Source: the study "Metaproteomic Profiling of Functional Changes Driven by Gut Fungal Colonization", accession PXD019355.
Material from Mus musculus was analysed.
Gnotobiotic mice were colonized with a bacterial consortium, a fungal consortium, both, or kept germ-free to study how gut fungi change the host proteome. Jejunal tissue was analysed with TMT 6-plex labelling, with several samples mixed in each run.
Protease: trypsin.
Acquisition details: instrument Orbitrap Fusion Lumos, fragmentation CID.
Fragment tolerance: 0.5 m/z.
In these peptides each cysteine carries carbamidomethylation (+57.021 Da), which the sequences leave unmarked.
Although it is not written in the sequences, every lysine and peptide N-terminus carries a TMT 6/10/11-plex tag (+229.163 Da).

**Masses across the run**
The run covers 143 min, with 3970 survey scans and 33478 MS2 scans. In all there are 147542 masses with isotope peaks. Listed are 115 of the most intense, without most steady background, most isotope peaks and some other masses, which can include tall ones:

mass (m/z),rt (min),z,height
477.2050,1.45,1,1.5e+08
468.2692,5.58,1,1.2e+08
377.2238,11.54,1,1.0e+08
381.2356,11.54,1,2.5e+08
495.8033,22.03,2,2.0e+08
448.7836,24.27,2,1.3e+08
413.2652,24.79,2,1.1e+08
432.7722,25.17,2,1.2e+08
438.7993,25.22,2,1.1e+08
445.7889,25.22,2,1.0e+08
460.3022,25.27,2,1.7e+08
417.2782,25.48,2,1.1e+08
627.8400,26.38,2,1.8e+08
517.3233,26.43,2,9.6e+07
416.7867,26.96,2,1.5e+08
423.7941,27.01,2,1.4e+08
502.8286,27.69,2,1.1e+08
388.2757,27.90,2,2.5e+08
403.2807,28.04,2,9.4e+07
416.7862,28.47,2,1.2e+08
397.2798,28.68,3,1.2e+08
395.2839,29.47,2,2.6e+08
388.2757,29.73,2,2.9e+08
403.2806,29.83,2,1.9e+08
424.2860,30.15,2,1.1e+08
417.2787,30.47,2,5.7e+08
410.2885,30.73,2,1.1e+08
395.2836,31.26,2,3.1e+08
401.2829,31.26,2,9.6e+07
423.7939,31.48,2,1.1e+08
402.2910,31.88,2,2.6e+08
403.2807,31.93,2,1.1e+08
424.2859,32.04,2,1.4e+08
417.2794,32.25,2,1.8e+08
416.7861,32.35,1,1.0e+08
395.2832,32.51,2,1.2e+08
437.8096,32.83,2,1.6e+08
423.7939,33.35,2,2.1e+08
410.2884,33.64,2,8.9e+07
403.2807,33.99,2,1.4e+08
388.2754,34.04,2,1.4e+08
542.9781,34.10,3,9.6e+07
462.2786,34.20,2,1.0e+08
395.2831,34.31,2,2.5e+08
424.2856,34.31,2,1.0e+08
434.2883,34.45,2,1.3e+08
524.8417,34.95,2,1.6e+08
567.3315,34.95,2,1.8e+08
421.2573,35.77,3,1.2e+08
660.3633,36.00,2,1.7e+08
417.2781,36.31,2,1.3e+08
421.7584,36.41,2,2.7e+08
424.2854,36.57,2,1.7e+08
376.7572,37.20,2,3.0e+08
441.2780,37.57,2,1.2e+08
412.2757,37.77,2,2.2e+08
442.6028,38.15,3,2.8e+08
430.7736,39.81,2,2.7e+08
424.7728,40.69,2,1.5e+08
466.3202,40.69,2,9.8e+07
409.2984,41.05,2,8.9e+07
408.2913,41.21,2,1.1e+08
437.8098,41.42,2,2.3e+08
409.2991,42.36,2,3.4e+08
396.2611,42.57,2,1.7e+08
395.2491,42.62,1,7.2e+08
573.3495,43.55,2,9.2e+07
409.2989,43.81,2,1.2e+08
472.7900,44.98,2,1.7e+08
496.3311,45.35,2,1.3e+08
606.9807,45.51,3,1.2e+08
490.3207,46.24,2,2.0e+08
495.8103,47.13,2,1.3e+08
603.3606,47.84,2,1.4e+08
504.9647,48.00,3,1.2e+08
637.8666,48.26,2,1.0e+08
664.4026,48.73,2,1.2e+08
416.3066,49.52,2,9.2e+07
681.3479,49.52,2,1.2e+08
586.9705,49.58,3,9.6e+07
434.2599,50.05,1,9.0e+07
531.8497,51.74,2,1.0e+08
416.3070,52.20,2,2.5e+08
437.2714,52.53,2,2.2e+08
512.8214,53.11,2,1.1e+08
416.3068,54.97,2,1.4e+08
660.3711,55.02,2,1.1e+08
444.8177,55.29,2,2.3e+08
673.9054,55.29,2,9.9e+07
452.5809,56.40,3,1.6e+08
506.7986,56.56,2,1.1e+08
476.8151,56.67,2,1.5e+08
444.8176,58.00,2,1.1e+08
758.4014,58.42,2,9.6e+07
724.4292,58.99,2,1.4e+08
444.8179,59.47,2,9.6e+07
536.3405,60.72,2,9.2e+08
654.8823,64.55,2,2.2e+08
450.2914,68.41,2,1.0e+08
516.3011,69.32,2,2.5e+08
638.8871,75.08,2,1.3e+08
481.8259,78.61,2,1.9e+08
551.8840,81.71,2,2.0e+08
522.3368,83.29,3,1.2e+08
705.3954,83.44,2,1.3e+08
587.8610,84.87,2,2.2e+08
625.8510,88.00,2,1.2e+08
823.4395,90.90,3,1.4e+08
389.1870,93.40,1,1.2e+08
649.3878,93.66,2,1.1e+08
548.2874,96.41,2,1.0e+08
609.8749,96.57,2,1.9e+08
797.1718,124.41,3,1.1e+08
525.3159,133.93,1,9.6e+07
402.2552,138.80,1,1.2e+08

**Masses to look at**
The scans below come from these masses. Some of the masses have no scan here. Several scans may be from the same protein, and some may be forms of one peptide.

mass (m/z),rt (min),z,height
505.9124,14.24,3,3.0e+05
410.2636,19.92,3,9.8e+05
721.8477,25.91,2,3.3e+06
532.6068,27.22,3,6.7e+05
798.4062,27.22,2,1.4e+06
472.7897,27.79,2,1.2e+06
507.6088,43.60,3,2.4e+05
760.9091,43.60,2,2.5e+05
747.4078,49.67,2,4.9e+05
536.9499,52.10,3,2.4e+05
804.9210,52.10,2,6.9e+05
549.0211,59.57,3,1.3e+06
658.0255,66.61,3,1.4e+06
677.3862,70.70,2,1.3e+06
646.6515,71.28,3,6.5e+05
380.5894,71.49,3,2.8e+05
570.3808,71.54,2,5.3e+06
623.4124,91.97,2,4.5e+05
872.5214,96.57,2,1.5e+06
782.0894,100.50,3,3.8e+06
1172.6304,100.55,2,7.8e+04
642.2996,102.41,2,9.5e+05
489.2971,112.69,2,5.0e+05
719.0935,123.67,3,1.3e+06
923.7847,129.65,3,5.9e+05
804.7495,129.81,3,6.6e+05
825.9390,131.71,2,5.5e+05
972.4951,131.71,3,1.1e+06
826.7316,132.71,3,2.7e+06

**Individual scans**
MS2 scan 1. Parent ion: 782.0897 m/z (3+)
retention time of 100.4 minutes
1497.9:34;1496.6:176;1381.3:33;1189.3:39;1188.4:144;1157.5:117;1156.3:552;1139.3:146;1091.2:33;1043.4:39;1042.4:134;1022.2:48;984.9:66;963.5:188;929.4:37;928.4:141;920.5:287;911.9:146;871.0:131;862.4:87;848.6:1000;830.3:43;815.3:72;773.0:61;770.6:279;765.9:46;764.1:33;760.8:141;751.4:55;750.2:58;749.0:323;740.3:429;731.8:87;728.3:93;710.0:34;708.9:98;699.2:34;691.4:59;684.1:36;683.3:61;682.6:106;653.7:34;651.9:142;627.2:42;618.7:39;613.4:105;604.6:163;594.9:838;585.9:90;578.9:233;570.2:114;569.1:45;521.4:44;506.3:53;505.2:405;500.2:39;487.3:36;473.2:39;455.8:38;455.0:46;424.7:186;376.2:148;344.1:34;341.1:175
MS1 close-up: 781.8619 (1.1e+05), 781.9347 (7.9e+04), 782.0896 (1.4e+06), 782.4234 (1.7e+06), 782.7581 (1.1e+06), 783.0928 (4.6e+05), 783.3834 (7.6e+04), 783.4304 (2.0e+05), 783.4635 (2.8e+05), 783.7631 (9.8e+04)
What each peak is:
376.2  y1
505.2  y2
848.6  y5
424.7  y5^2+
963.5  y6
1188.4  y8
594.9  y8^2+
651.9  y9^2+
708.9  y10^2+
500.2  b3
613.4  b4
728.3  b5
815.3  b6
928.4  b7
1042.4  b8
1156.3  b9
578.9  b9^2+
627.2  b10^2+
691.4  b11^2+
1496.6  b12
749.0  b12^2+
871.0  b14^2+
920.5  b15^2+
984.9  b16^2+
487.3  y2-H2O
830.3  y5-H2O
585.9  y8-H2O^2+
740.3  b12-H2O^2+ or b12-NH3^2+
506.3  y2 iso1
929.4  b7 iso1
1043.4  b8 iso1
1157.5  b9 iso1
1189.3  y8 iso1
Proposed sequence: GVNIDSLNNPQDPFVEK (confidence 99%)

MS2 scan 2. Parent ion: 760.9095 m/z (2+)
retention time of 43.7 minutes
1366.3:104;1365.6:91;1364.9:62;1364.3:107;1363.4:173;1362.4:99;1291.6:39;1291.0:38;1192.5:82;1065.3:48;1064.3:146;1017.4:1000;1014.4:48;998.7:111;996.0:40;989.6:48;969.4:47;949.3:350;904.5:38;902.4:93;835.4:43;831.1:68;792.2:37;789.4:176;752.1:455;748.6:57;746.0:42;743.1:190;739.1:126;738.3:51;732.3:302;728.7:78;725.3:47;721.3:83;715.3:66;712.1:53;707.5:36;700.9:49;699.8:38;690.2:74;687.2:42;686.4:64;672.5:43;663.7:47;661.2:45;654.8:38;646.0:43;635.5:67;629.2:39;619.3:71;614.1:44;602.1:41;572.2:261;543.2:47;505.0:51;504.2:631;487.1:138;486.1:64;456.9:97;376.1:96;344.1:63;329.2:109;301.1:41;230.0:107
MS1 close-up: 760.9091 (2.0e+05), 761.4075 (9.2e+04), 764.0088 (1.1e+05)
What each peak is:
376.1  y1
504.2  y2
619.3  y3
690.2  y4
789.4  y5
904.5  y6
1064.3  y7
1192.5  y8
329.2  b1
732.3  b4
902.4  b6
1017.4  b7
715.3  b4-NH3
301.1  a1
752.1  prec-H2O^2+
1065.3  y7 iso1
Proposed sequence: VQCDVADQK (confidence 99%)

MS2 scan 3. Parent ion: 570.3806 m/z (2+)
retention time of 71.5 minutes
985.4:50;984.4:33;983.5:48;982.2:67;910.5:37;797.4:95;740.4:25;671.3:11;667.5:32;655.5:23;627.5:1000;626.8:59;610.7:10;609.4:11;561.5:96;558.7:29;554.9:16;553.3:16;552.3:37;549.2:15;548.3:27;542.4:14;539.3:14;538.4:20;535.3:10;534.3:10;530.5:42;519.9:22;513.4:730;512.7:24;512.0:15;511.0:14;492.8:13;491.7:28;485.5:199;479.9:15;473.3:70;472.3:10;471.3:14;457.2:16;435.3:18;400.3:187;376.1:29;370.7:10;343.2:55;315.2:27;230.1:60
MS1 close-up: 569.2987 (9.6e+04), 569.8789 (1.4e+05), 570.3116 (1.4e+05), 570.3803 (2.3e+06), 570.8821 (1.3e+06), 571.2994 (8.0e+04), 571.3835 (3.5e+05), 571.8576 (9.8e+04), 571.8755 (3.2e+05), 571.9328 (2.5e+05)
What each peak is:
376.1  y1
473.3  y2
530.5  y3
627.5  y4
740.4  y5
797.4  y6
343.2  b1
400.3  b2
513.4  b3
667.5  b5
315.2  a1
485.5  a3
561.5  prec-H2O^2+
Proposed sequence: LGIPGPK (confidence 99%)

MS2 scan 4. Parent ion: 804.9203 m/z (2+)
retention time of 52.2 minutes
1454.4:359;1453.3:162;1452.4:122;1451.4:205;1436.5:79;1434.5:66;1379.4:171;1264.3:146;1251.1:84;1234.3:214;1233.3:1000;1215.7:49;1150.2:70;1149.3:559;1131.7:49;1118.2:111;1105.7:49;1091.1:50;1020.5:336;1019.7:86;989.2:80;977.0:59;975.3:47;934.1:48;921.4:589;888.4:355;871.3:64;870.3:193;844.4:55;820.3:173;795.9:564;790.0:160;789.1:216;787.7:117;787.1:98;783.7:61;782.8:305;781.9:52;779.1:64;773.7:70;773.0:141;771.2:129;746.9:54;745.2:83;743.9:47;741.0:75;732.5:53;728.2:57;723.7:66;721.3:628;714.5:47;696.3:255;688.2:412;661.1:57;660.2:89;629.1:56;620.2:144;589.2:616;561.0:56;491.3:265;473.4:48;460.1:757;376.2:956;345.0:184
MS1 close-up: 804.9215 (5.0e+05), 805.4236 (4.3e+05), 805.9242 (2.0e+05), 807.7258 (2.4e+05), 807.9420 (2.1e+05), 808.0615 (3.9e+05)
What each peak is:
376.2  y1
491.3  y2
620.2  y3
721.3  y4
820.3  y5
921.4  y6
1020.5  y7
1149.3  y8
1264.3  y9
345.0  b1
460.1  b2
589.2  b3
688.2  b4
789.1  b5
888.4  b6
989.2  b7
1118.2  b8
1233.3  b9
771.2  b5-H2O
870.3  b6-H2O
561.0  a3
660.2  a4
795.9  prec-H2O^2+
871.3  b6-H2O iso1
1150.2  y8 iso1
1234.3  b9 iso1
Proposed sequence: DDEVTVTEDK (confidence 99%)

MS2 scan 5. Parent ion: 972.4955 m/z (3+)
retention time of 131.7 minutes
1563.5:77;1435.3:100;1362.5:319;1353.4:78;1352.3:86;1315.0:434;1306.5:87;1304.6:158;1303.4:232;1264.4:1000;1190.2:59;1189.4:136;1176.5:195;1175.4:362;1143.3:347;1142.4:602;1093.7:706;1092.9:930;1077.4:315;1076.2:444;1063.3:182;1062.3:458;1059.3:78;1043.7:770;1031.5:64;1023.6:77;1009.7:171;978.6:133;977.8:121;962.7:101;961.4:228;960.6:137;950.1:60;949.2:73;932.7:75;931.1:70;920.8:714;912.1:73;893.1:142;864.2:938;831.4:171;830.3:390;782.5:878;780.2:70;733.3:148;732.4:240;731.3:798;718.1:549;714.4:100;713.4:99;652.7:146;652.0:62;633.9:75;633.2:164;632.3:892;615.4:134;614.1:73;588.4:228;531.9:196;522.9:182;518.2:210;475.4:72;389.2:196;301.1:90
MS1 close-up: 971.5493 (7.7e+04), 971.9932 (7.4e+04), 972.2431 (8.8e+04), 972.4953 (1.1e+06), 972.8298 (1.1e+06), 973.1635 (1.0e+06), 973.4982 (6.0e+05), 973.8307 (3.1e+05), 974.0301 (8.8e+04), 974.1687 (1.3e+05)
What each peak is:
389.2  y3
518.2  y4
632.3  y5
731.3  y6
830.3  y7
961.4  y8
1076.2  y9
1189.4  y10
1352.3  y11
301.1  b1
949.2  b7
475.4  b7^2+
1062.3  b8
531.9  b8^2+
1175.4  b9
588.4  b9^2+
1303.4  b10
718.1  b11^2+
1563.5  b12
782.5  b12^2+
864.2  b13^2+
920.8  b14^2+
977.8  b15^2+
1043.7  b16^2+
1092.9  b17^2+
1142.4  b18^2+
1264.4  b20^2+
1315.0  b21^2+
614.1  y5-H2O
713.4  y6-H2O
1059.3  y9-NH3
633.2  y5 iso1
732.4  y6 iso1
831.4  y7 iso1
1063.3  b8 iso1
1176.5  b9 iso1
1190.2  y10 iso1
1304.6  b10 iso1
1353.4  y11 iso1
Proposed sequence: APATYDTLLQMEYLDMVVNETLR (confidence 99%)

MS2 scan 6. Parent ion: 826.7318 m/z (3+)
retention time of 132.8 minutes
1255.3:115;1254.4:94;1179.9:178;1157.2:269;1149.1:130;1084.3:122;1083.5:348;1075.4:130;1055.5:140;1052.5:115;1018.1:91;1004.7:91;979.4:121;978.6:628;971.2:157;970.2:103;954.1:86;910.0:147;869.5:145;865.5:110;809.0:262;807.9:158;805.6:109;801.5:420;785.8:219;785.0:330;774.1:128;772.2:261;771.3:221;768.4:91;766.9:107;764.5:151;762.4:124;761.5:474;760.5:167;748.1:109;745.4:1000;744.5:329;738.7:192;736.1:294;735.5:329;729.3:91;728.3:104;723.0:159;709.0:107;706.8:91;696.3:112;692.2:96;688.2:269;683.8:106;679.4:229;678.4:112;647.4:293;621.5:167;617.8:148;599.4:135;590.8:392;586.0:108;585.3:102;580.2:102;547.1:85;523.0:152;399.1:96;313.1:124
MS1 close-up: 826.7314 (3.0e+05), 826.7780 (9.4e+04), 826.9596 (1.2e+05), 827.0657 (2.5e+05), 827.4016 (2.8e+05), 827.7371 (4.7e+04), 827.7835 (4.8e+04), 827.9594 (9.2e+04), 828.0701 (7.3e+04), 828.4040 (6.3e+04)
What each peak is:
313.1  y2
679.4  b9^2+
736.1  b10^2+
978.6  b15^2+
1083.5  b17^2+
1157.2  b18^2+
1018.1  b16-H2O^2+
Proposed sequence: FYTEDGNWDLVGNNTPIFF (confidence 60%) / another sequence or form (confidence 40%)

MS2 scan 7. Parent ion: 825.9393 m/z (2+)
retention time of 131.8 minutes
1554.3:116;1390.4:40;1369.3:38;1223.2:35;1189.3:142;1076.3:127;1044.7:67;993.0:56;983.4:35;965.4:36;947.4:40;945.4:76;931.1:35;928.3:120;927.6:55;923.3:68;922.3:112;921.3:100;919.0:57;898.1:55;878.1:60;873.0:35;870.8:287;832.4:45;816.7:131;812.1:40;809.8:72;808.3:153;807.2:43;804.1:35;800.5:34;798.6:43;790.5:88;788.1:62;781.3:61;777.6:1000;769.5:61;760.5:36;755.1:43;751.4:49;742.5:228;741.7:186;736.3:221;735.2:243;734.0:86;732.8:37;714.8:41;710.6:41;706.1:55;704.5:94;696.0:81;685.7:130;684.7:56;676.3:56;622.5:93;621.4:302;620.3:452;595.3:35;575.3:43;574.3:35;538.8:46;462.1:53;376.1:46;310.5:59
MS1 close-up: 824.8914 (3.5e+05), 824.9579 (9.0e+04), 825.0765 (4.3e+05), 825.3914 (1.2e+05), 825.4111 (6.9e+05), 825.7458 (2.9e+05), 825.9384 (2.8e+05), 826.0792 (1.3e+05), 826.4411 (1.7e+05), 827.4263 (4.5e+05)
What each peak is:
462.1  y4
706.1  y6
947.4  y8
832.4  b5
945.4  b6
1076.3  b7
1390.4  b10
928.3  b6-NH3
676.3  a4
804.1  a5
1189.3  b8 or y10-H2O
816.7  prec-H2O^2+
Proposed sequence: VDFLQLMINSQN (confidence 85%) / another sequence or form (confidence 15%)

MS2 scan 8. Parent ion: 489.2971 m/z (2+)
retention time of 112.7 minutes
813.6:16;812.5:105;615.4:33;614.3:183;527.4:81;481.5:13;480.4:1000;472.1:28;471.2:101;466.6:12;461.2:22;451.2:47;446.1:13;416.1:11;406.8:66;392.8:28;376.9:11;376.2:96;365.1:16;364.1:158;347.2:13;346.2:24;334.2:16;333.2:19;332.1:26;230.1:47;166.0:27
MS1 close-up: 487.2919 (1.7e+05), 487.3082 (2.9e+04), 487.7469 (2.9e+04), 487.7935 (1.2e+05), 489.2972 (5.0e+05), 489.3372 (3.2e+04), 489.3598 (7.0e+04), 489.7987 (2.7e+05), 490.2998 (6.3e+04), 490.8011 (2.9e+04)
What each peak is:
166.0  y1
364.1  y3
451.2  y4
527.4  b3
614.3  b4
812.5  b6
346.2  y3-H2O
480.4  prec-H2O^2+
365.1  y3 iso1
615.4  b4 iso1
813.6  b6 iso1
Proposed sequence: ALLSPTF (confidence 90%)

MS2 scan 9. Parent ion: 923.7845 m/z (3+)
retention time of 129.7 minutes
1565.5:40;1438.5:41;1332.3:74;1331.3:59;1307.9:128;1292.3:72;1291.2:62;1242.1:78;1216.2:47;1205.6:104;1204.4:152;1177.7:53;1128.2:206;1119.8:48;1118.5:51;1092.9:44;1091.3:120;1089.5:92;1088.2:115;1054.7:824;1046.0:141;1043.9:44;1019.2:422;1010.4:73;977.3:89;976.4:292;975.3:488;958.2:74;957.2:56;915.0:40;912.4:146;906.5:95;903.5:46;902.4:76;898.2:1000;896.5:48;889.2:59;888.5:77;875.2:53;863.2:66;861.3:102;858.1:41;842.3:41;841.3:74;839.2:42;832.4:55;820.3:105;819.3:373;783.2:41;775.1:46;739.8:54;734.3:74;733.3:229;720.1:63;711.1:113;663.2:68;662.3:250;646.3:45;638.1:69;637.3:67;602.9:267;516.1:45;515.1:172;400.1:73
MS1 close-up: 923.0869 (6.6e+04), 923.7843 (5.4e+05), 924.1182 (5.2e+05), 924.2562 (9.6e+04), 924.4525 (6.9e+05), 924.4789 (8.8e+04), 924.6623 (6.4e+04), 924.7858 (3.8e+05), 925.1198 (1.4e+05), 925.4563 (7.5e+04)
What each peak is:
400.1  y3
515.1  y4
662.3  y5
733.3  y6
861.3  y7
975.3  y8
1088.2  y9
1331.3  y11
739.8  y12^2+
1565.5  y13
783.2  y13^2+
819.3  b5
1091.3  b8
1204.4  b9
602.9  b9^2+
1438.5  b11
841.3  b13^2+
898.2  b14^2+
1019.2  b16^2+
1054.7  b17^2+
1128.2  b18^2+
1242.1  b20^2+
1307.9  b21^2+
958.2  y8-NH3
902.4  b6-H2O
711.1  b11-H2O^2+
832.4  b13-H2O^2+
516.1  y4 iso1
663.2  y5 iso1
734.3  y6 iso1
820.3  b5 iso1
903.5  b6-H2O iso1
976.4  y8 iso1
1205.6  b9 iso1
Proposed sequence: VDEFVTGNLSFDQINQAFDLMH (confidence 99%)

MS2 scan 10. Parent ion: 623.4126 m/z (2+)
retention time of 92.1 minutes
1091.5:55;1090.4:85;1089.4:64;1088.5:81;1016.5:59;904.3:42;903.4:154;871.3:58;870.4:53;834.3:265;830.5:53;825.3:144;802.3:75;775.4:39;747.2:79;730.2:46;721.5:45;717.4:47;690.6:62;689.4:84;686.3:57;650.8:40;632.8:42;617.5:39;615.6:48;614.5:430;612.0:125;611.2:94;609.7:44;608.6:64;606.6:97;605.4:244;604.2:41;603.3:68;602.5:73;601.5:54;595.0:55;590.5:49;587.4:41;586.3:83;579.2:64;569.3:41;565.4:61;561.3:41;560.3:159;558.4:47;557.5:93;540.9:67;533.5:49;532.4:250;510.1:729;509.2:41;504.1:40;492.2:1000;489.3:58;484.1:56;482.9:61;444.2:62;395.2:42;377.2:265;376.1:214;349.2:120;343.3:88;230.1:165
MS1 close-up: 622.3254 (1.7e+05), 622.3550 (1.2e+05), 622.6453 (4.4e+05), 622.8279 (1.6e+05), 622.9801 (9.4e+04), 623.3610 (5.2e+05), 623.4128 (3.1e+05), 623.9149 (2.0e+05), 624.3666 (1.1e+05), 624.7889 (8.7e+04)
What each peak is:
376.1  y1
489.3  y2
560.3  y3
689.4  y4
903.4  y6
343.3  b1
444.2  b2
557.5  b3
686.3  b4
870.4  b6
614.5  prec-H2O^2+
561.3  y3 iso1
904.3  y6 iso1
Proposed sequence: LTLEALK (confidence 98%)

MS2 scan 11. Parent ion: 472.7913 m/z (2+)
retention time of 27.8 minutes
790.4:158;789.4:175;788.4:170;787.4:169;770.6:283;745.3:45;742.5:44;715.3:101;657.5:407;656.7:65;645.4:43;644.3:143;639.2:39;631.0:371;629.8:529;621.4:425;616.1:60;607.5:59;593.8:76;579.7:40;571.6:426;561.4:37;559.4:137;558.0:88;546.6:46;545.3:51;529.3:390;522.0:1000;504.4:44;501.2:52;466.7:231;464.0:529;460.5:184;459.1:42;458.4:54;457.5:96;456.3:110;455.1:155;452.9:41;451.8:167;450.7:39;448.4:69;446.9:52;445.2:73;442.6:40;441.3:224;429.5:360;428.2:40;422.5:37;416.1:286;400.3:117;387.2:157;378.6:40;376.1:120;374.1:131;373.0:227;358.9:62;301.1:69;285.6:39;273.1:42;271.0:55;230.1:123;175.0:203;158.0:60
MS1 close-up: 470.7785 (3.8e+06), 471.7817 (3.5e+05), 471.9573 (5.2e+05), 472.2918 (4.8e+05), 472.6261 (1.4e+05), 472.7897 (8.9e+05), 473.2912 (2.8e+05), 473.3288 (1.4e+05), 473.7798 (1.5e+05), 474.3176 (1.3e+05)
What each peak is:
175.0  y1
545.3  y5
644.3  y6
301.1  b1
400.3  b2
657.5  b5
770.6  b6
158.0  y1-NH3
639.2  b5-H2O
742.5  a6
464.0  prec-H2O^2+
645.4  y6 iso1
Proposed sequence: AVADAIR (confidence 40%) / another sequence or form (confidence 60%)

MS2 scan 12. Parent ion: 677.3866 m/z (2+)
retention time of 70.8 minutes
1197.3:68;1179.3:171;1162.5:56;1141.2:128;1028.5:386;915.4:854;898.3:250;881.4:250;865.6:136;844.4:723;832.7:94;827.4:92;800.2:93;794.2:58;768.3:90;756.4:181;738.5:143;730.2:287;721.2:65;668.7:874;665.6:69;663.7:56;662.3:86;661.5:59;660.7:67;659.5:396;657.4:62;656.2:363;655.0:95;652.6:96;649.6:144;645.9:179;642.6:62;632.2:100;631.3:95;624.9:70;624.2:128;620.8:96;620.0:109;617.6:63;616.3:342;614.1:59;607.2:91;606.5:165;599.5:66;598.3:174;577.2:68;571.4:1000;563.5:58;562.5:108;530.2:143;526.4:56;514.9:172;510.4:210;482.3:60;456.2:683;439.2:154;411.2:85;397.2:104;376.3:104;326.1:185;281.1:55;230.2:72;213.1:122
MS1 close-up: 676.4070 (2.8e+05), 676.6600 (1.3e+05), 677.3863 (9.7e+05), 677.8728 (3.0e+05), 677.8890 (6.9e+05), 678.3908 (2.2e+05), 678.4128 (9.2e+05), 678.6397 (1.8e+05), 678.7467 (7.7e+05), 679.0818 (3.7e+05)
What each peak is:
376.3  y1
624.2  y3
898.3  y5
456.2  b2
616.3  b3
730.2  b4
607.2  y3-NH3
721.2  y4-NH3
598.3  b3-H2O
668.7  prec-H2O^2+
Proposed sequence: LICNTM(+15.99)K (confidence 30%) / another sequence or form (confidence 70%)

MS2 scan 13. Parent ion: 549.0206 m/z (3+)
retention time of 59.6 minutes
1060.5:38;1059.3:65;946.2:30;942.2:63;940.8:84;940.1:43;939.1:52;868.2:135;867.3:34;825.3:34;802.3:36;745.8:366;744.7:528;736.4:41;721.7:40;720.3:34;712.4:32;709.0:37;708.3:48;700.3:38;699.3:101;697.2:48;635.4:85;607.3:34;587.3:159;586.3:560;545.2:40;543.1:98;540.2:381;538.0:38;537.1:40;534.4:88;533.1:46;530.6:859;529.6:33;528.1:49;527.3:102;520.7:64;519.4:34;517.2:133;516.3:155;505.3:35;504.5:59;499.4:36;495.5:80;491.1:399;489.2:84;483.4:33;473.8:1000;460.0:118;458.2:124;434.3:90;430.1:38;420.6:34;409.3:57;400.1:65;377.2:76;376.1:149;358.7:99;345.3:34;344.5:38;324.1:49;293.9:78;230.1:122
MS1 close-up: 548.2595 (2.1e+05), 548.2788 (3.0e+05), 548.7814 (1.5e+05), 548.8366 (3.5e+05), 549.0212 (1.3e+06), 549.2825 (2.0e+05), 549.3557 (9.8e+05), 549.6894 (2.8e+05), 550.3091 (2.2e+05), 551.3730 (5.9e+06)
What each peak is:
376.1  y1
489.2  y2
586.3  y3
358.7  b2^2+
473.8  b4^2+
530.6  b5^2+
635.4  b7^2+
699.3  y4 or b2-NH3
543.1  prec-H2O^3+
Proposed sequence: KETEIPLK (confidence 99%)

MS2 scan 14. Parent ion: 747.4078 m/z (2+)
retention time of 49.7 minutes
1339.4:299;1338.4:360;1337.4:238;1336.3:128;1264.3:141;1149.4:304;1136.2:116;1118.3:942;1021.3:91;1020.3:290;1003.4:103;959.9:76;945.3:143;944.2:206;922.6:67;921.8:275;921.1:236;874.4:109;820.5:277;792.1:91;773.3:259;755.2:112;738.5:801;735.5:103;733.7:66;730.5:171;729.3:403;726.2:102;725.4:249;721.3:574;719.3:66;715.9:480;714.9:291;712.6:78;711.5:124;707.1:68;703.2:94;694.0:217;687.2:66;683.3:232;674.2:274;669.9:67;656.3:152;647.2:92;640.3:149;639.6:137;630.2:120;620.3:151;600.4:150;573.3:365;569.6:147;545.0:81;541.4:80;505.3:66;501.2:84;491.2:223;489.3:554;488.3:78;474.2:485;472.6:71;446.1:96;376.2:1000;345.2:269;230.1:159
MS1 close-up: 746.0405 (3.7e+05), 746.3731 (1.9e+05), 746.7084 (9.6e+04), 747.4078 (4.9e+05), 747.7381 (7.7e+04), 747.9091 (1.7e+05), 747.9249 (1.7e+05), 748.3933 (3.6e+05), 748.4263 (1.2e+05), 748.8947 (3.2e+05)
Against scan 4, this peptide measures about 115.03 Da lighter. Recurring here: that scan's b1, y1, y2, y3, y4, y5, y7 and y8. Shifted by that mass: that scan's b3 to 474.2 (b2 here), b4 to 573.3 (b3 here), b5 to 674.2 (b4 here), b6 to 773.3 (b5 here), b7 to 874.4 (b6 here).
What each peak is:
376.2  y1
491.2  y2
620.3  y3
721.3  y4
820.5  y5
1020.3  y7
1149.4  y8
345.2  b1
474.2  b2
573.3  b3
674.2  b4
773.3  b5
874.4  b6
1003.4  b7
1118.3  b8
703.2  y4-H2O
656.3  b4-H2O
755.2  b5-H2O
446.1  a2
738.5  prec-H2O^2+
1021.3  y7 iso1
Proposed sequence: DEVTVTEDK (confidence 99%)

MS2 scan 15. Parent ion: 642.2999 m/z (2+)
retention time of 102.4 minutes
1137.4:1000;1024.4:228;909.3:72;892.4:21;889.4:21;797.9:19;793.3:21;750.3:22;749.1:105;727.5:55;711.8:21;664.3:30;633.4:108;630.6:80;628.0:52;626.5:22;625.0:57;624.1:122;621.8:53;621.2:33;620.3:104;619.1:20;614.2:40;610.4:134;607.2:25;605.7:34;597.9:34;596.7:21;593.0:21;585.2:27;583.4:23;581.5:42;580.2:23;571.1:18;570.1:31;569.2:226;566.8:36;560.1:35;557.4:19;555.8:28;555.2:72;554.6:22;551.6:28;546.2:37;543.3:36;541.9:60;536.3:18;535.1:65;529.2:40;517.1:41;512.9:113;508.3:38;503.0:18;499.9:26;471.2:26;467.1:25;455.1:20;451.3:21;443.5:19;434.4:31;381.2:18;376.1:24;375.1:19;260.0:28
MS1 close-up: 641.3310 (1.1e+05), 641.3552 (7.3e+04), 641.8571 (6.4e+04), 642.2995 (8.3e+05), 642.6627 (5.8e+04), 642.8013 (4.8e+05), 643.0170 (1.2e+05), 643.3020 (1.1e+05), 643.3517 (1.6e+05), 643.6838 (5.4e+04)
What each peak is:
260.0  y2
375.1  y3
535.1  y4
664.3  y5
620.3  b3
749.1  b4
909.3  b5
1024.4  b6
1137.4  b7
517.1  y4-H2O
633.4  prec-H2O^2+
621.2  b3 iso1
750.3  b4 iso1
Proposed sequence: GFWECDIQ (confidence 99%)

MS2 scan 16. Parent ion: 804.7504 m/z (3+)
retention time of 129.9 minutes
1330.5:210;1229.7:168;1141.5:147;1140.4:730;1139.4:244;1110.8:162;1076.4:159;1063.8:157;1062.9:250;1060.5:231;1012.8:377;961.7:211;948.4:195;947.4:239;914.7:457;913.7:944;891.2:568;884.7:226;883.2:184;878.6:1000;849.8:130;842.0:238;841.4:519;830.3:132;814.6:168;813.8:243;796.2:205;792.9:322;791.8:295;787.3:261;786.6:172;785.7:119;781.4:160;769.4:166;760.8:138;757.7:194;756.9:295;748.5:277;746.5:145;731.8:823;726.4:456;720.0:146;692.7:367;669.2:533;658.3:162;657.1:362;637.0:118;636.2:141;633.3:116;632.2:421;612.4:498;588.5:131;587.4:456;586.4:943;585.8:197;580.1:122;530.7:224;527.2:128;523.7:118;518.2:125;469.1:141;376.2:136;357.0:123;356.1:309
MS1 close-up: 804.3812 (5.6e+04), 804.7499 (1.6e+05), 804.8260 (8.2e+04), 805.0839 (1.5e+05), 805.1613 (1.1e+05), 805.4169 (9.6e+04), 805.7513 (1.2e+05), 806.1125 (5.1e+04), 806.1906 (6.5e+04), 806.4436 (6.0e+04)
Relative to scan 5, this peptide measures about 503.24 Da lighter. Recurring here: scan 5's y4, y5, y8 and y9. Moved by the same mass, divided by the ion's charge: that scan's b12 to 1060.5 (b7 here), b14^2+ to 669.2 (b9^2+ here), b15^2+ to 726.4 (b10^2+ here), b16^2+ to 791.8 (b11^2+ here), b17^2+ to 841.4 (b12^2+ here).
What each peak is:
518.2  y4
632.2  y5
961.7  y8
1076.4  y9
1060.5  b7
669.2  b9^2+
726.4  b10^2+
791.8  b11^2+
841.4  b12^2+
891.2  b13^2+
1012.8  b15^2+
1062.9  b16^2+
1110.8  b17-H2O^2+
633.3  y5 iso1
Proposed sequence: DTLLQMEYLDMVVNETLR (confidence 90%)

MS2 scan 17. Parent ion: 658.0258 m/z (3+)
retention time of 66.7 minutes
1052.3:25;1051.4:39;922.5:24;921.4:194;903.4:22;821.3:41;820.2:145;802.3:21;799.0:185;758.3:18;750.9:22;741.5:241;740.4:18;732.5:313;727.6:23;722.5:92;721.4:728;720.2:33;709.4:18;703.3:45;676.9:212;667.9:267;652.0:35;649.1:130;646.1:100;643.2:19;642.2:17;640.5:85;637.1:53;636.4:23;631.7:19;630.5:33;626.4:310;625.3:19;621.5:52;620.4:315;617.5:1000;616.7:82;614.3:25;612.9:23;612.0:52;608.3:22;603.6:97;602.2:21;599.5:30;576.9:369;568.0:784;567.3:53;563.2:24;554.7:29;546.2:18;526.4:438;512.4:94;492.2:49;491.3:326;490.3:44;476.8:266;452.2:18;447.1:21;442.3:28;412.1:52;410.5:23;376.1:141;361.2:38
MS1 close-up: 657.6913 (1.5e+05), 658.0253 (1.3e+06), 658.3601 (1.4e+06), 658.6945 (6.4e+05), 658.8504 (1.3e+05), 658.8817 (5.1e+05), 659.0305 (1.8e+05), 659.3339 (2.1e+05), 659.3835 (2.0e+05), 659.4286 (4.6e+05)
Against scan 4, the neutral mass is about 363.23 Da heavier. The peaks in common include scan 4's y1, y2, y3, y4 and y6.
What each peak is:
376.1  y1
491.3  y2
620.4  y3
721.4  y4
361.2  y4^2+
921.4  y6
476.8  b6^2+
526.4  b7^2+
576.9  b8^2+
626.4  b9^2+
676.9  b10^2+
741.5  b11^2+
799.0  b12^2+
903.4  y6-H2O
568.0  b8-H2O^2+
617.5  b9-H2O^2+
667.9  b10-H2O^2+
732.5  b11-H2O^2+
492.2  y2 iso1
621.5  y3 iso1
722.5  y4 iso1
922.5  y6 iso1
Proposed sequence: ILHDDEVTVTEDK (confidence 99%)

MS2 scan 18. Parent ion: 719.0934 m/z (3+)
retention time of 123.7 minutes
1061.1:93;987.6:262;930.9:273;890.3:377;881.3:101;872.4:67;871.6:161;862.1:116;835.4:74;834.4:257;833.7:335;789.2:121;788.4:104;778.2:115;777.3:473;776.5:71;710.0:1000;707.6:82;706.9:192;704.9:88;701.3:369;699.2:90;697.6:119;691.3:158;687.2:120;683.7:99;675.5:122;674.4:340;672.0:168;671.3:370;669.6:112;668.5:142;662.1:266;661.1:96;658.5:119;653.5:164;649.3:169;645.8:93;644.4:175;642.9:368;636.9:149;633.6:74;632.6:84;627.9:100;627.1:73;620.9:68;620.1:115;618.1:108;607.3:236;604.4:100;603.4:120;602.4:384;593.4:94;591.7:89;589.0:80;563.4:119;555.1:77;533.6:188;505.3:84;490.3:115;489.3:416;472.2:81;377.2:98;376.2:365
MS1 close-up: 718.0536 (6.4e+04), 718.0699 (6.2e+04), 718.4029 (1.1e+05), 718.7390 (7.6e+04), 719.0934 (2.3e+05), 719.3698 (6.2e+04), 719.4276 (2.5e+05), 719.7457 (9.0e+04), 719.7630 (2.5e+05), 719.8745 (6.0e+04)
What each peak is:
376.2  y1
489.3  y2
602.4  y3
871.6  y6
644.4  b3
505.3  b6^2+
607.3  b8^2+
671.3  b10^2+
777.3  b12^2+
833.7  b13^2+
890.3  b14^2+
642.9  b9^2+ or y10^2+
377.2  y1 iso1
490.3  y2 iso1
603.4  y3 iso1
Proposed sequence: LWDLDHGFAGVILIK (confidence 98%)

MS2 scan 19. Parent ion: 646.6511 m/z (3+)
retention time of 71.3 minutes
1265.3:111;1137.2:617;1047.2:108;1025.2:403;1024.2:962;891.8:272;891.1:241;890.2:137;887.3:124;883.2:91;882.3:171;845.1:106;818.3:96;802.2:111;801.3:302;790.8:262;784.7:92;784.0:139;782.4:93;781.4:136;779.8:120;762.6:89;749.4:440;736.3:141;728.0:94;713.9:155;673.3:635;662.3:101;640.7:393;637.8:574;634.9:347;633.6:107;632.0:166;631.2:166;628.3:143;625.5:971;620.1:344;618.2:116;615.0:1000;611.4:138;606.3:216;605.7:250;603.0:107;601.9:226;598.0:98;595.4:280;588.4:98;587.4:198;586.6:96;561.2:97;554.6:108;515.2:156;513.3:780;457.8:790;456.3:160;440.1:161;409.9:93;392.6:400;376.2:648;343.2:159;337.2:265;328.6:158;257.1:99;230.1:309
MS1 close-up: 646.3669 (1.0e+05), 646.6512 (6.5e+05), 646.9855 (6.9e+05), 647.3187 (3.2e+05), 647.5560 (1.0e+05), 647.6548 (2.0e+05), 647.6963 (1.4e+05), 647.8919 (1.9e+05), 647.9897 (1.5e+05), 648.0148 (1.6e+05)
Against scan 15, this peptide measures about 654.35 Da heavier. Recurring here: scan 15's b3, b4, b6 and b7.
What each peak is:
376.2  y1
513.3  y2
257.1  y2^2+
673.3  y3
337.2  y3^2+
801.3  y4
457.8  y5^2+
515.2  y6^2+
595.4  y7^2+
620.1  b3
749.4  b4
1024.2  b6
1137.2  b7
1265.3  b8
633.6  b8^2+
640.7  prec-H2O^3+
802.2  y4 iso1
1025.2  b6 iso1
Proposed sequence: GFWECDIQCHK (confidence 99%)

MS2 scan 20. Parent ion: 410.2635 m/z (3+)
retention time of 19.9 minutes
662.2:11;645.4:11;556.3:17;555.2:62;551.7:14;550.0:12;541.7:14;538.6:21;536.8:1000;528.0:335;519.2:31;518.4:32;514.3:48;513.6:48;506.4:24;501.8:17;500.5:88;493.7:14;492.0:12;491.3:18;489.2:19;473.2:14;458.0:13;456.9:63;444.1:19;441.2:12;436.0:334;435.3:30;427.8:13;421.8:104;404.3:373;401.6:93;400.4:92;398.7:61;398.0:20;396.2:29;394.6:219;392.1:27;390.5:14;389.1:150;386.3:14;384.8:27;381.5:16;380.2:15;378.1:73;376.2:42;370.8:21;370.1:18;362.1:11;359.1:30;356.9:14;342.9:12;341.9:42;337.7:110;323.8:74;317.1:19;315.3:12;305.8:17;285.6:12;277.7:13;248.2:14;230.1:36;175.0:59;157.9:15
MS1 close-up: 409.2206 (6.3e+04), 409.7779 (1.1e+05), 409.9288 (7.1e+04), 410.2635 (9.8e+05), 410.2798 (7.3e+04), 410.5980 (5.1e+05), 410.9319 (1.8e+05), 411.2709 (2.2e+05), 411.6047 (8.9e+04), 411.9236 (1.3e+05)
What each peak is:
175.0  y1
359.1  y3
555.2  y5
456.9  y6^2+
337.7  b2^2+
436.0  b4^2+
528.0  b6^2+
404.3  prec-H2O^3+
556.3  y5 iso1
Proposed sequence: SKPVPSR (confidence 85%) / another sequence or form (confidence 15%)

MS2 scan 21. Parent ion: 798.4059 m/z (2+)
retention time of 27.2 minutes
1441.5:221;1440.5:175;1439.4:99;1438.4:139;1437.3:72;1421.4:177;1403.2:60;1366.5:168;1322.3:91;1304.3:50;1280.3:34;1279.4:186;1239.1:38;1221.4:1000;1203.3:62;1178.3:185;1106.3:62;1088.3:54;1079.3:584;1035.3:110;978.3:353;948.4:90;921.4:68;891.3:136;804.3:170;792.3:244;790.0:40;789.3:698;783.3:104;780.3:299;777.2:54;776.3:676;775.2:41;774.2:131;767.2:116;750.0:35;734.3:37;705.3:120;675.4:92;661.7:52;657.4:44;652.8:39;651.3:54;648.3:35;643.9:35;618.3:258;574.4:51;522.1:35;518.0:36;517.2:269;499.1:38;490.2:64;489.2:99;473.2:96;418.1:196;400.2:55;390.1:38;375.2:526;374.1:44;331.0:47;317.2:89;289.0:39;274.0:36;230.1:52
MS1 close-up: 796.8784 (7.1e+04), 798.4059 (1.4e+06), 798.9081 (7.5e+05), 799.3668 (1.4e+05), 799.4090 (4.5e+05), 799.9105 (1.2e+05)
What each peak is:
274.0  y2
375.2  y3
648.3  y6
705.3  y7
792.3  y8
921.4  y9
978.3  y10
1079.3  y11
1178.3  y12
1279.4  y13
317.2  b1
418.1  b2
517.2  b3
618.3  b4
675.4  b5
804.3  b6
891.3  b7
948.4  b8
1035.3  b9
1106.3  b10
1221.4  b11
1322.3  b12
1421.4  b13
473.2  y4-NH3
774.2  y8-H2O
400.2  b2-H2O
499.1  b3-H2O
657.4  b5-H2O
1088.3  b10-H2O
1203.3  b11-H2O
289.0  a1
390.1  a2
489.2  a3
776.3  a6
789.3  prec-H2O^2+
518.0  b3 iso1
1280.3  y13 iso1
Proposed sequence: STVTGESGSADTVR (confidence 99%)

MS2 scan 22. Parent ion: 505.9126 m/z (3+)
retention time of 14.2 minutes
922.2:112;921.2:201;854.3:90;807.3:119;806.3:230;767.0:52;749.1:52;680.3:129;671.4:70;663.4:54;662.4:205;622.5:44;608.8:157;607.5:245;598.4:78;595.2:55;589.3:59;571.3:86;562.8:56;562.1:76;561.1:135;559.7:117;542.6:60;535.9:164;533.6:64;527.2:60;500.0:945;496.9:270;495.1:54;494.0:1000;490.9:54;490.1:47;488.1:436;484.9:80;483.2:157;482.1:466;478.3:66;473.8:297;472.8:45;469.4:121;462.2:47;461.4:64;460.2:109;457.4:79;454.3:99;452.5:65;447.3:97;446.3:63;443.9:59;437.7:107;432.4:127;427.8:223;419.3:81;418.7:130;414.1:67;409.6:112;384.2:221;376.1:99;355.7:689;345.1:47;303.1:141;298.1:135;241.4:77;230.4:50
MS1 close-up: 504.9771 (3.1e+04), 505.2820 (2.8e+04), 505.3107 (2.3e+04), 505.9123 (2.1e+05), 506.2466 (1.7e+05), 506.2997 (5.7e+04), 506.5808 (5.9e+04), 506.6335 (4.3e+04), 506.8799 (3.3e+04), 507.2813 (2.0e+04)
What each peak is:
303.1  y2
432.4  y3
561.1  y4
806.3  y7
921.2  y8
345.1  b1
482.1  b2
595.2  b3
298.1  b3^2+
355.7  b4^2+
384.2  b5^2+
854.3  b6
427.8  b6^2+
478.3  b7^2+
542.6  b8^2+
607.5  b9^2+
671.4  b10^2+
414.1  y3-H2O
418.7  b6-H2O^2+
469.4  b7-H2O^2+
454.3  a2
662.4  y5 or b10-H2O^2+
500.0  prec-H2O^3+
483.2  b2 iso1
807.3  y7 iso1
922.2  y8 iso1
Proposed sequence: DHLDGSTEEQR (confidence 99%)

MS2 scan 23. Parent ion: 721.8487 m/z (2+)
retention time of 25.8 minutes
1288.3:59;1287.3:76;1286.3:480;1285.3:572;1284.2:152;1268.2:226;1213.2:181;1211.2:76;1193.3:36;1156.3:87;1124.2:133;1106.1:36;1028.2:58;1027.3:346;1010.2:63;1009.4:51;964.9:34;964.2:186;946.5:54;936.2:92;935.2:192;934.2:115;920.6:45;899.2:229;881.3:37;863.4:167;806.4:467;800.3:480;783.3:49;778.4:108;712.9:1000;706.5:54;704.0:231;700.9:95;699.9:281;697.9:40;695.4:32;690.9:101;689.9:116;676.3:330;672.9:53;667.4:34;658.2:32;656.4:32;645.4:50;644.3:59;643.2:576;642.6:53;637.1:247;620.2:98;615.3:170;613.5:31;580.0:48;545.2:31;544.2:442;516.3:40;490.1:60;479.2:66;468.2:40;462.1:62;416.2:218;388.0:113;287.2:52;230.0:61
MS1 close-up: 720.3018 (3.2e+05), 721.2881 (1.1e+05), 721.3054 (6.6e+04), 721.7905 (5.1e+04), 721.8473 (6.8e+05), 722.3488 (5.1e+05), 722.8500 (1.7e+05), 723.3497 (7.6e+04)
What each peak is:
479.2  y4
580.0  y5
637.1  y6
800.3  y7
899.2  y8
1027.3  y9
1156.3  y10
287.2  b1
416.2  b2
544.2  b3
643.2  b4
806.4  b5
863.4  b6
964.2  b7
1124.2  b8
462.1  y4-NH3
620.2  y6-NH3
783.3  y7-NH3
881.3  y8-H2O
1009.4  y9-H2O
1010.2  y9-NH3
946.5  b7-H2O
1193.3  b9-H2O
388.0  a2
516.3  a3
615.3  a4
778.4  a5
712.9  prec-H2O^2+
545.2  b3 iso1
644.3  b4 iso1
1028.2  y9 iso1
Proposed sequence: GEQVYGTCSGR (confidence 99%)

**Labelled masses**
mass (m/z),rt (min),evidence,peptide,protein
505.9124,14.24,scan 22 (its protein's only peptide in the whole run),DHLDGSTEEQR,Ush1c (or a close relative) (rests on one peptide)
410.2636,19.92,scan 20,SKPVPSR,Fam234a
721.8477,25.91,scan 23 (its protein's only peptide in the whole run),GEQVYGTCSGR,Defa20 (rests on one peptide)
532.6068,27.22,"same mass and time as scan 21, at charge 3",STVTGESGSADTVR,Cat
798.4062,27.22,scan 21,STVTGESGSADTVR,Cat
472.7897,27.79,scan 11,AVADAIR (only a guess),-
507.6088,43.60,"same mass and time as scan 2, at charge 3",VQCDVADQK,Hpgd
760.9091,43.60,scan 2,VQCDVADQK,Hpgd
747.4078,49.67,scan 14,DEVTVTEDK,Rplp1
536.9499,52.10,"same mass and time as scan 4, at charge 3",DDEVTVTEDK,Rplp1
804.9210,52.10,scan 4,DDEVTVTEDK,Rplp1
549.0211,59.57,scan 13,KETEIPLK,Cyp3a13
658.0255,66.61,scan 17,ILHDDEVTVTEDK,Rplp1
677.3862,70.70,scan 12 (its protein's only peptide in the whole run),LICNTM(+15.99)K (only a guess),"Ralgapa1, if the peptide is right (rests on one peptide)"
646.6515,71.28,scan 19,GFWECDIQCHK,Cyp3a13
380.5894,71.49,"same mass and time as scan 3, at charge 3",LGIPGPK,Cyp3a13 (or a close relative)
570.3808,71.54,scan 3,LGIPGPK,Cyp3a13 (or a close relative)
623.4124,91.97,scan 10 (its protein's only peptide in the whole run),LTLEALK,Arpin (rests on one peptide)
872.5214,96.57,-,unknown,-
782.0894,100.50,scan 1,GVNIDSLNNPQDPFVEK,Cyp3a13
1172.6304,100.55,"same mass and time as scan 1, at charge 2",GVNIDSLNNPQDPFVEK,Cyp3a13
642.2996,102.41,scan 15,GFWECDIQ,Cyp3a13
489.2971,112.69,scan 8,ALLSPTF,Cyp3a13 (or a close relative)
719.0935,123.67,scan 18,LWDLDHGFAGVILIK,Capzb
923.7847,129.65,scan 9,VDEFVTGNLSFDQINQAFDLMH,Adh5
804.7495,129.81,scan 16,DTLLQMEYLDMVVNETLR,Cyp3a13
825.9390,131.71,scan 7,VDFLQLMINSQN,Cyp3a13
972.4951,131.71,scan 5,APATYDTLLQMEYLDMVVNETLR,Cyp3a13
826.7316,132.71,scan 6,FYTEDGNWDLVGNNTPIFF (uncertain),"Cat, if the peptide is right"

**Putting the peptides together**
- Scans 1, 3, 5, 7, 8, 13, 15, 16 and 19: 9 peptides of Cytochrome P450 3A13 (Cyp3a13, Q64464). These scans cover residues 36-42, 56-66, 131-137, 190-206, 269-280, 343-365 and 469-476 of its 503 residues. 2 of the peptides could also come from a close relative.
- Scans 4, 14 and 17: 3 peptides of Large ribosomal subunit protein P1 (Rplp1, P47955). These scans cover residues 15-27 of its 114 residues.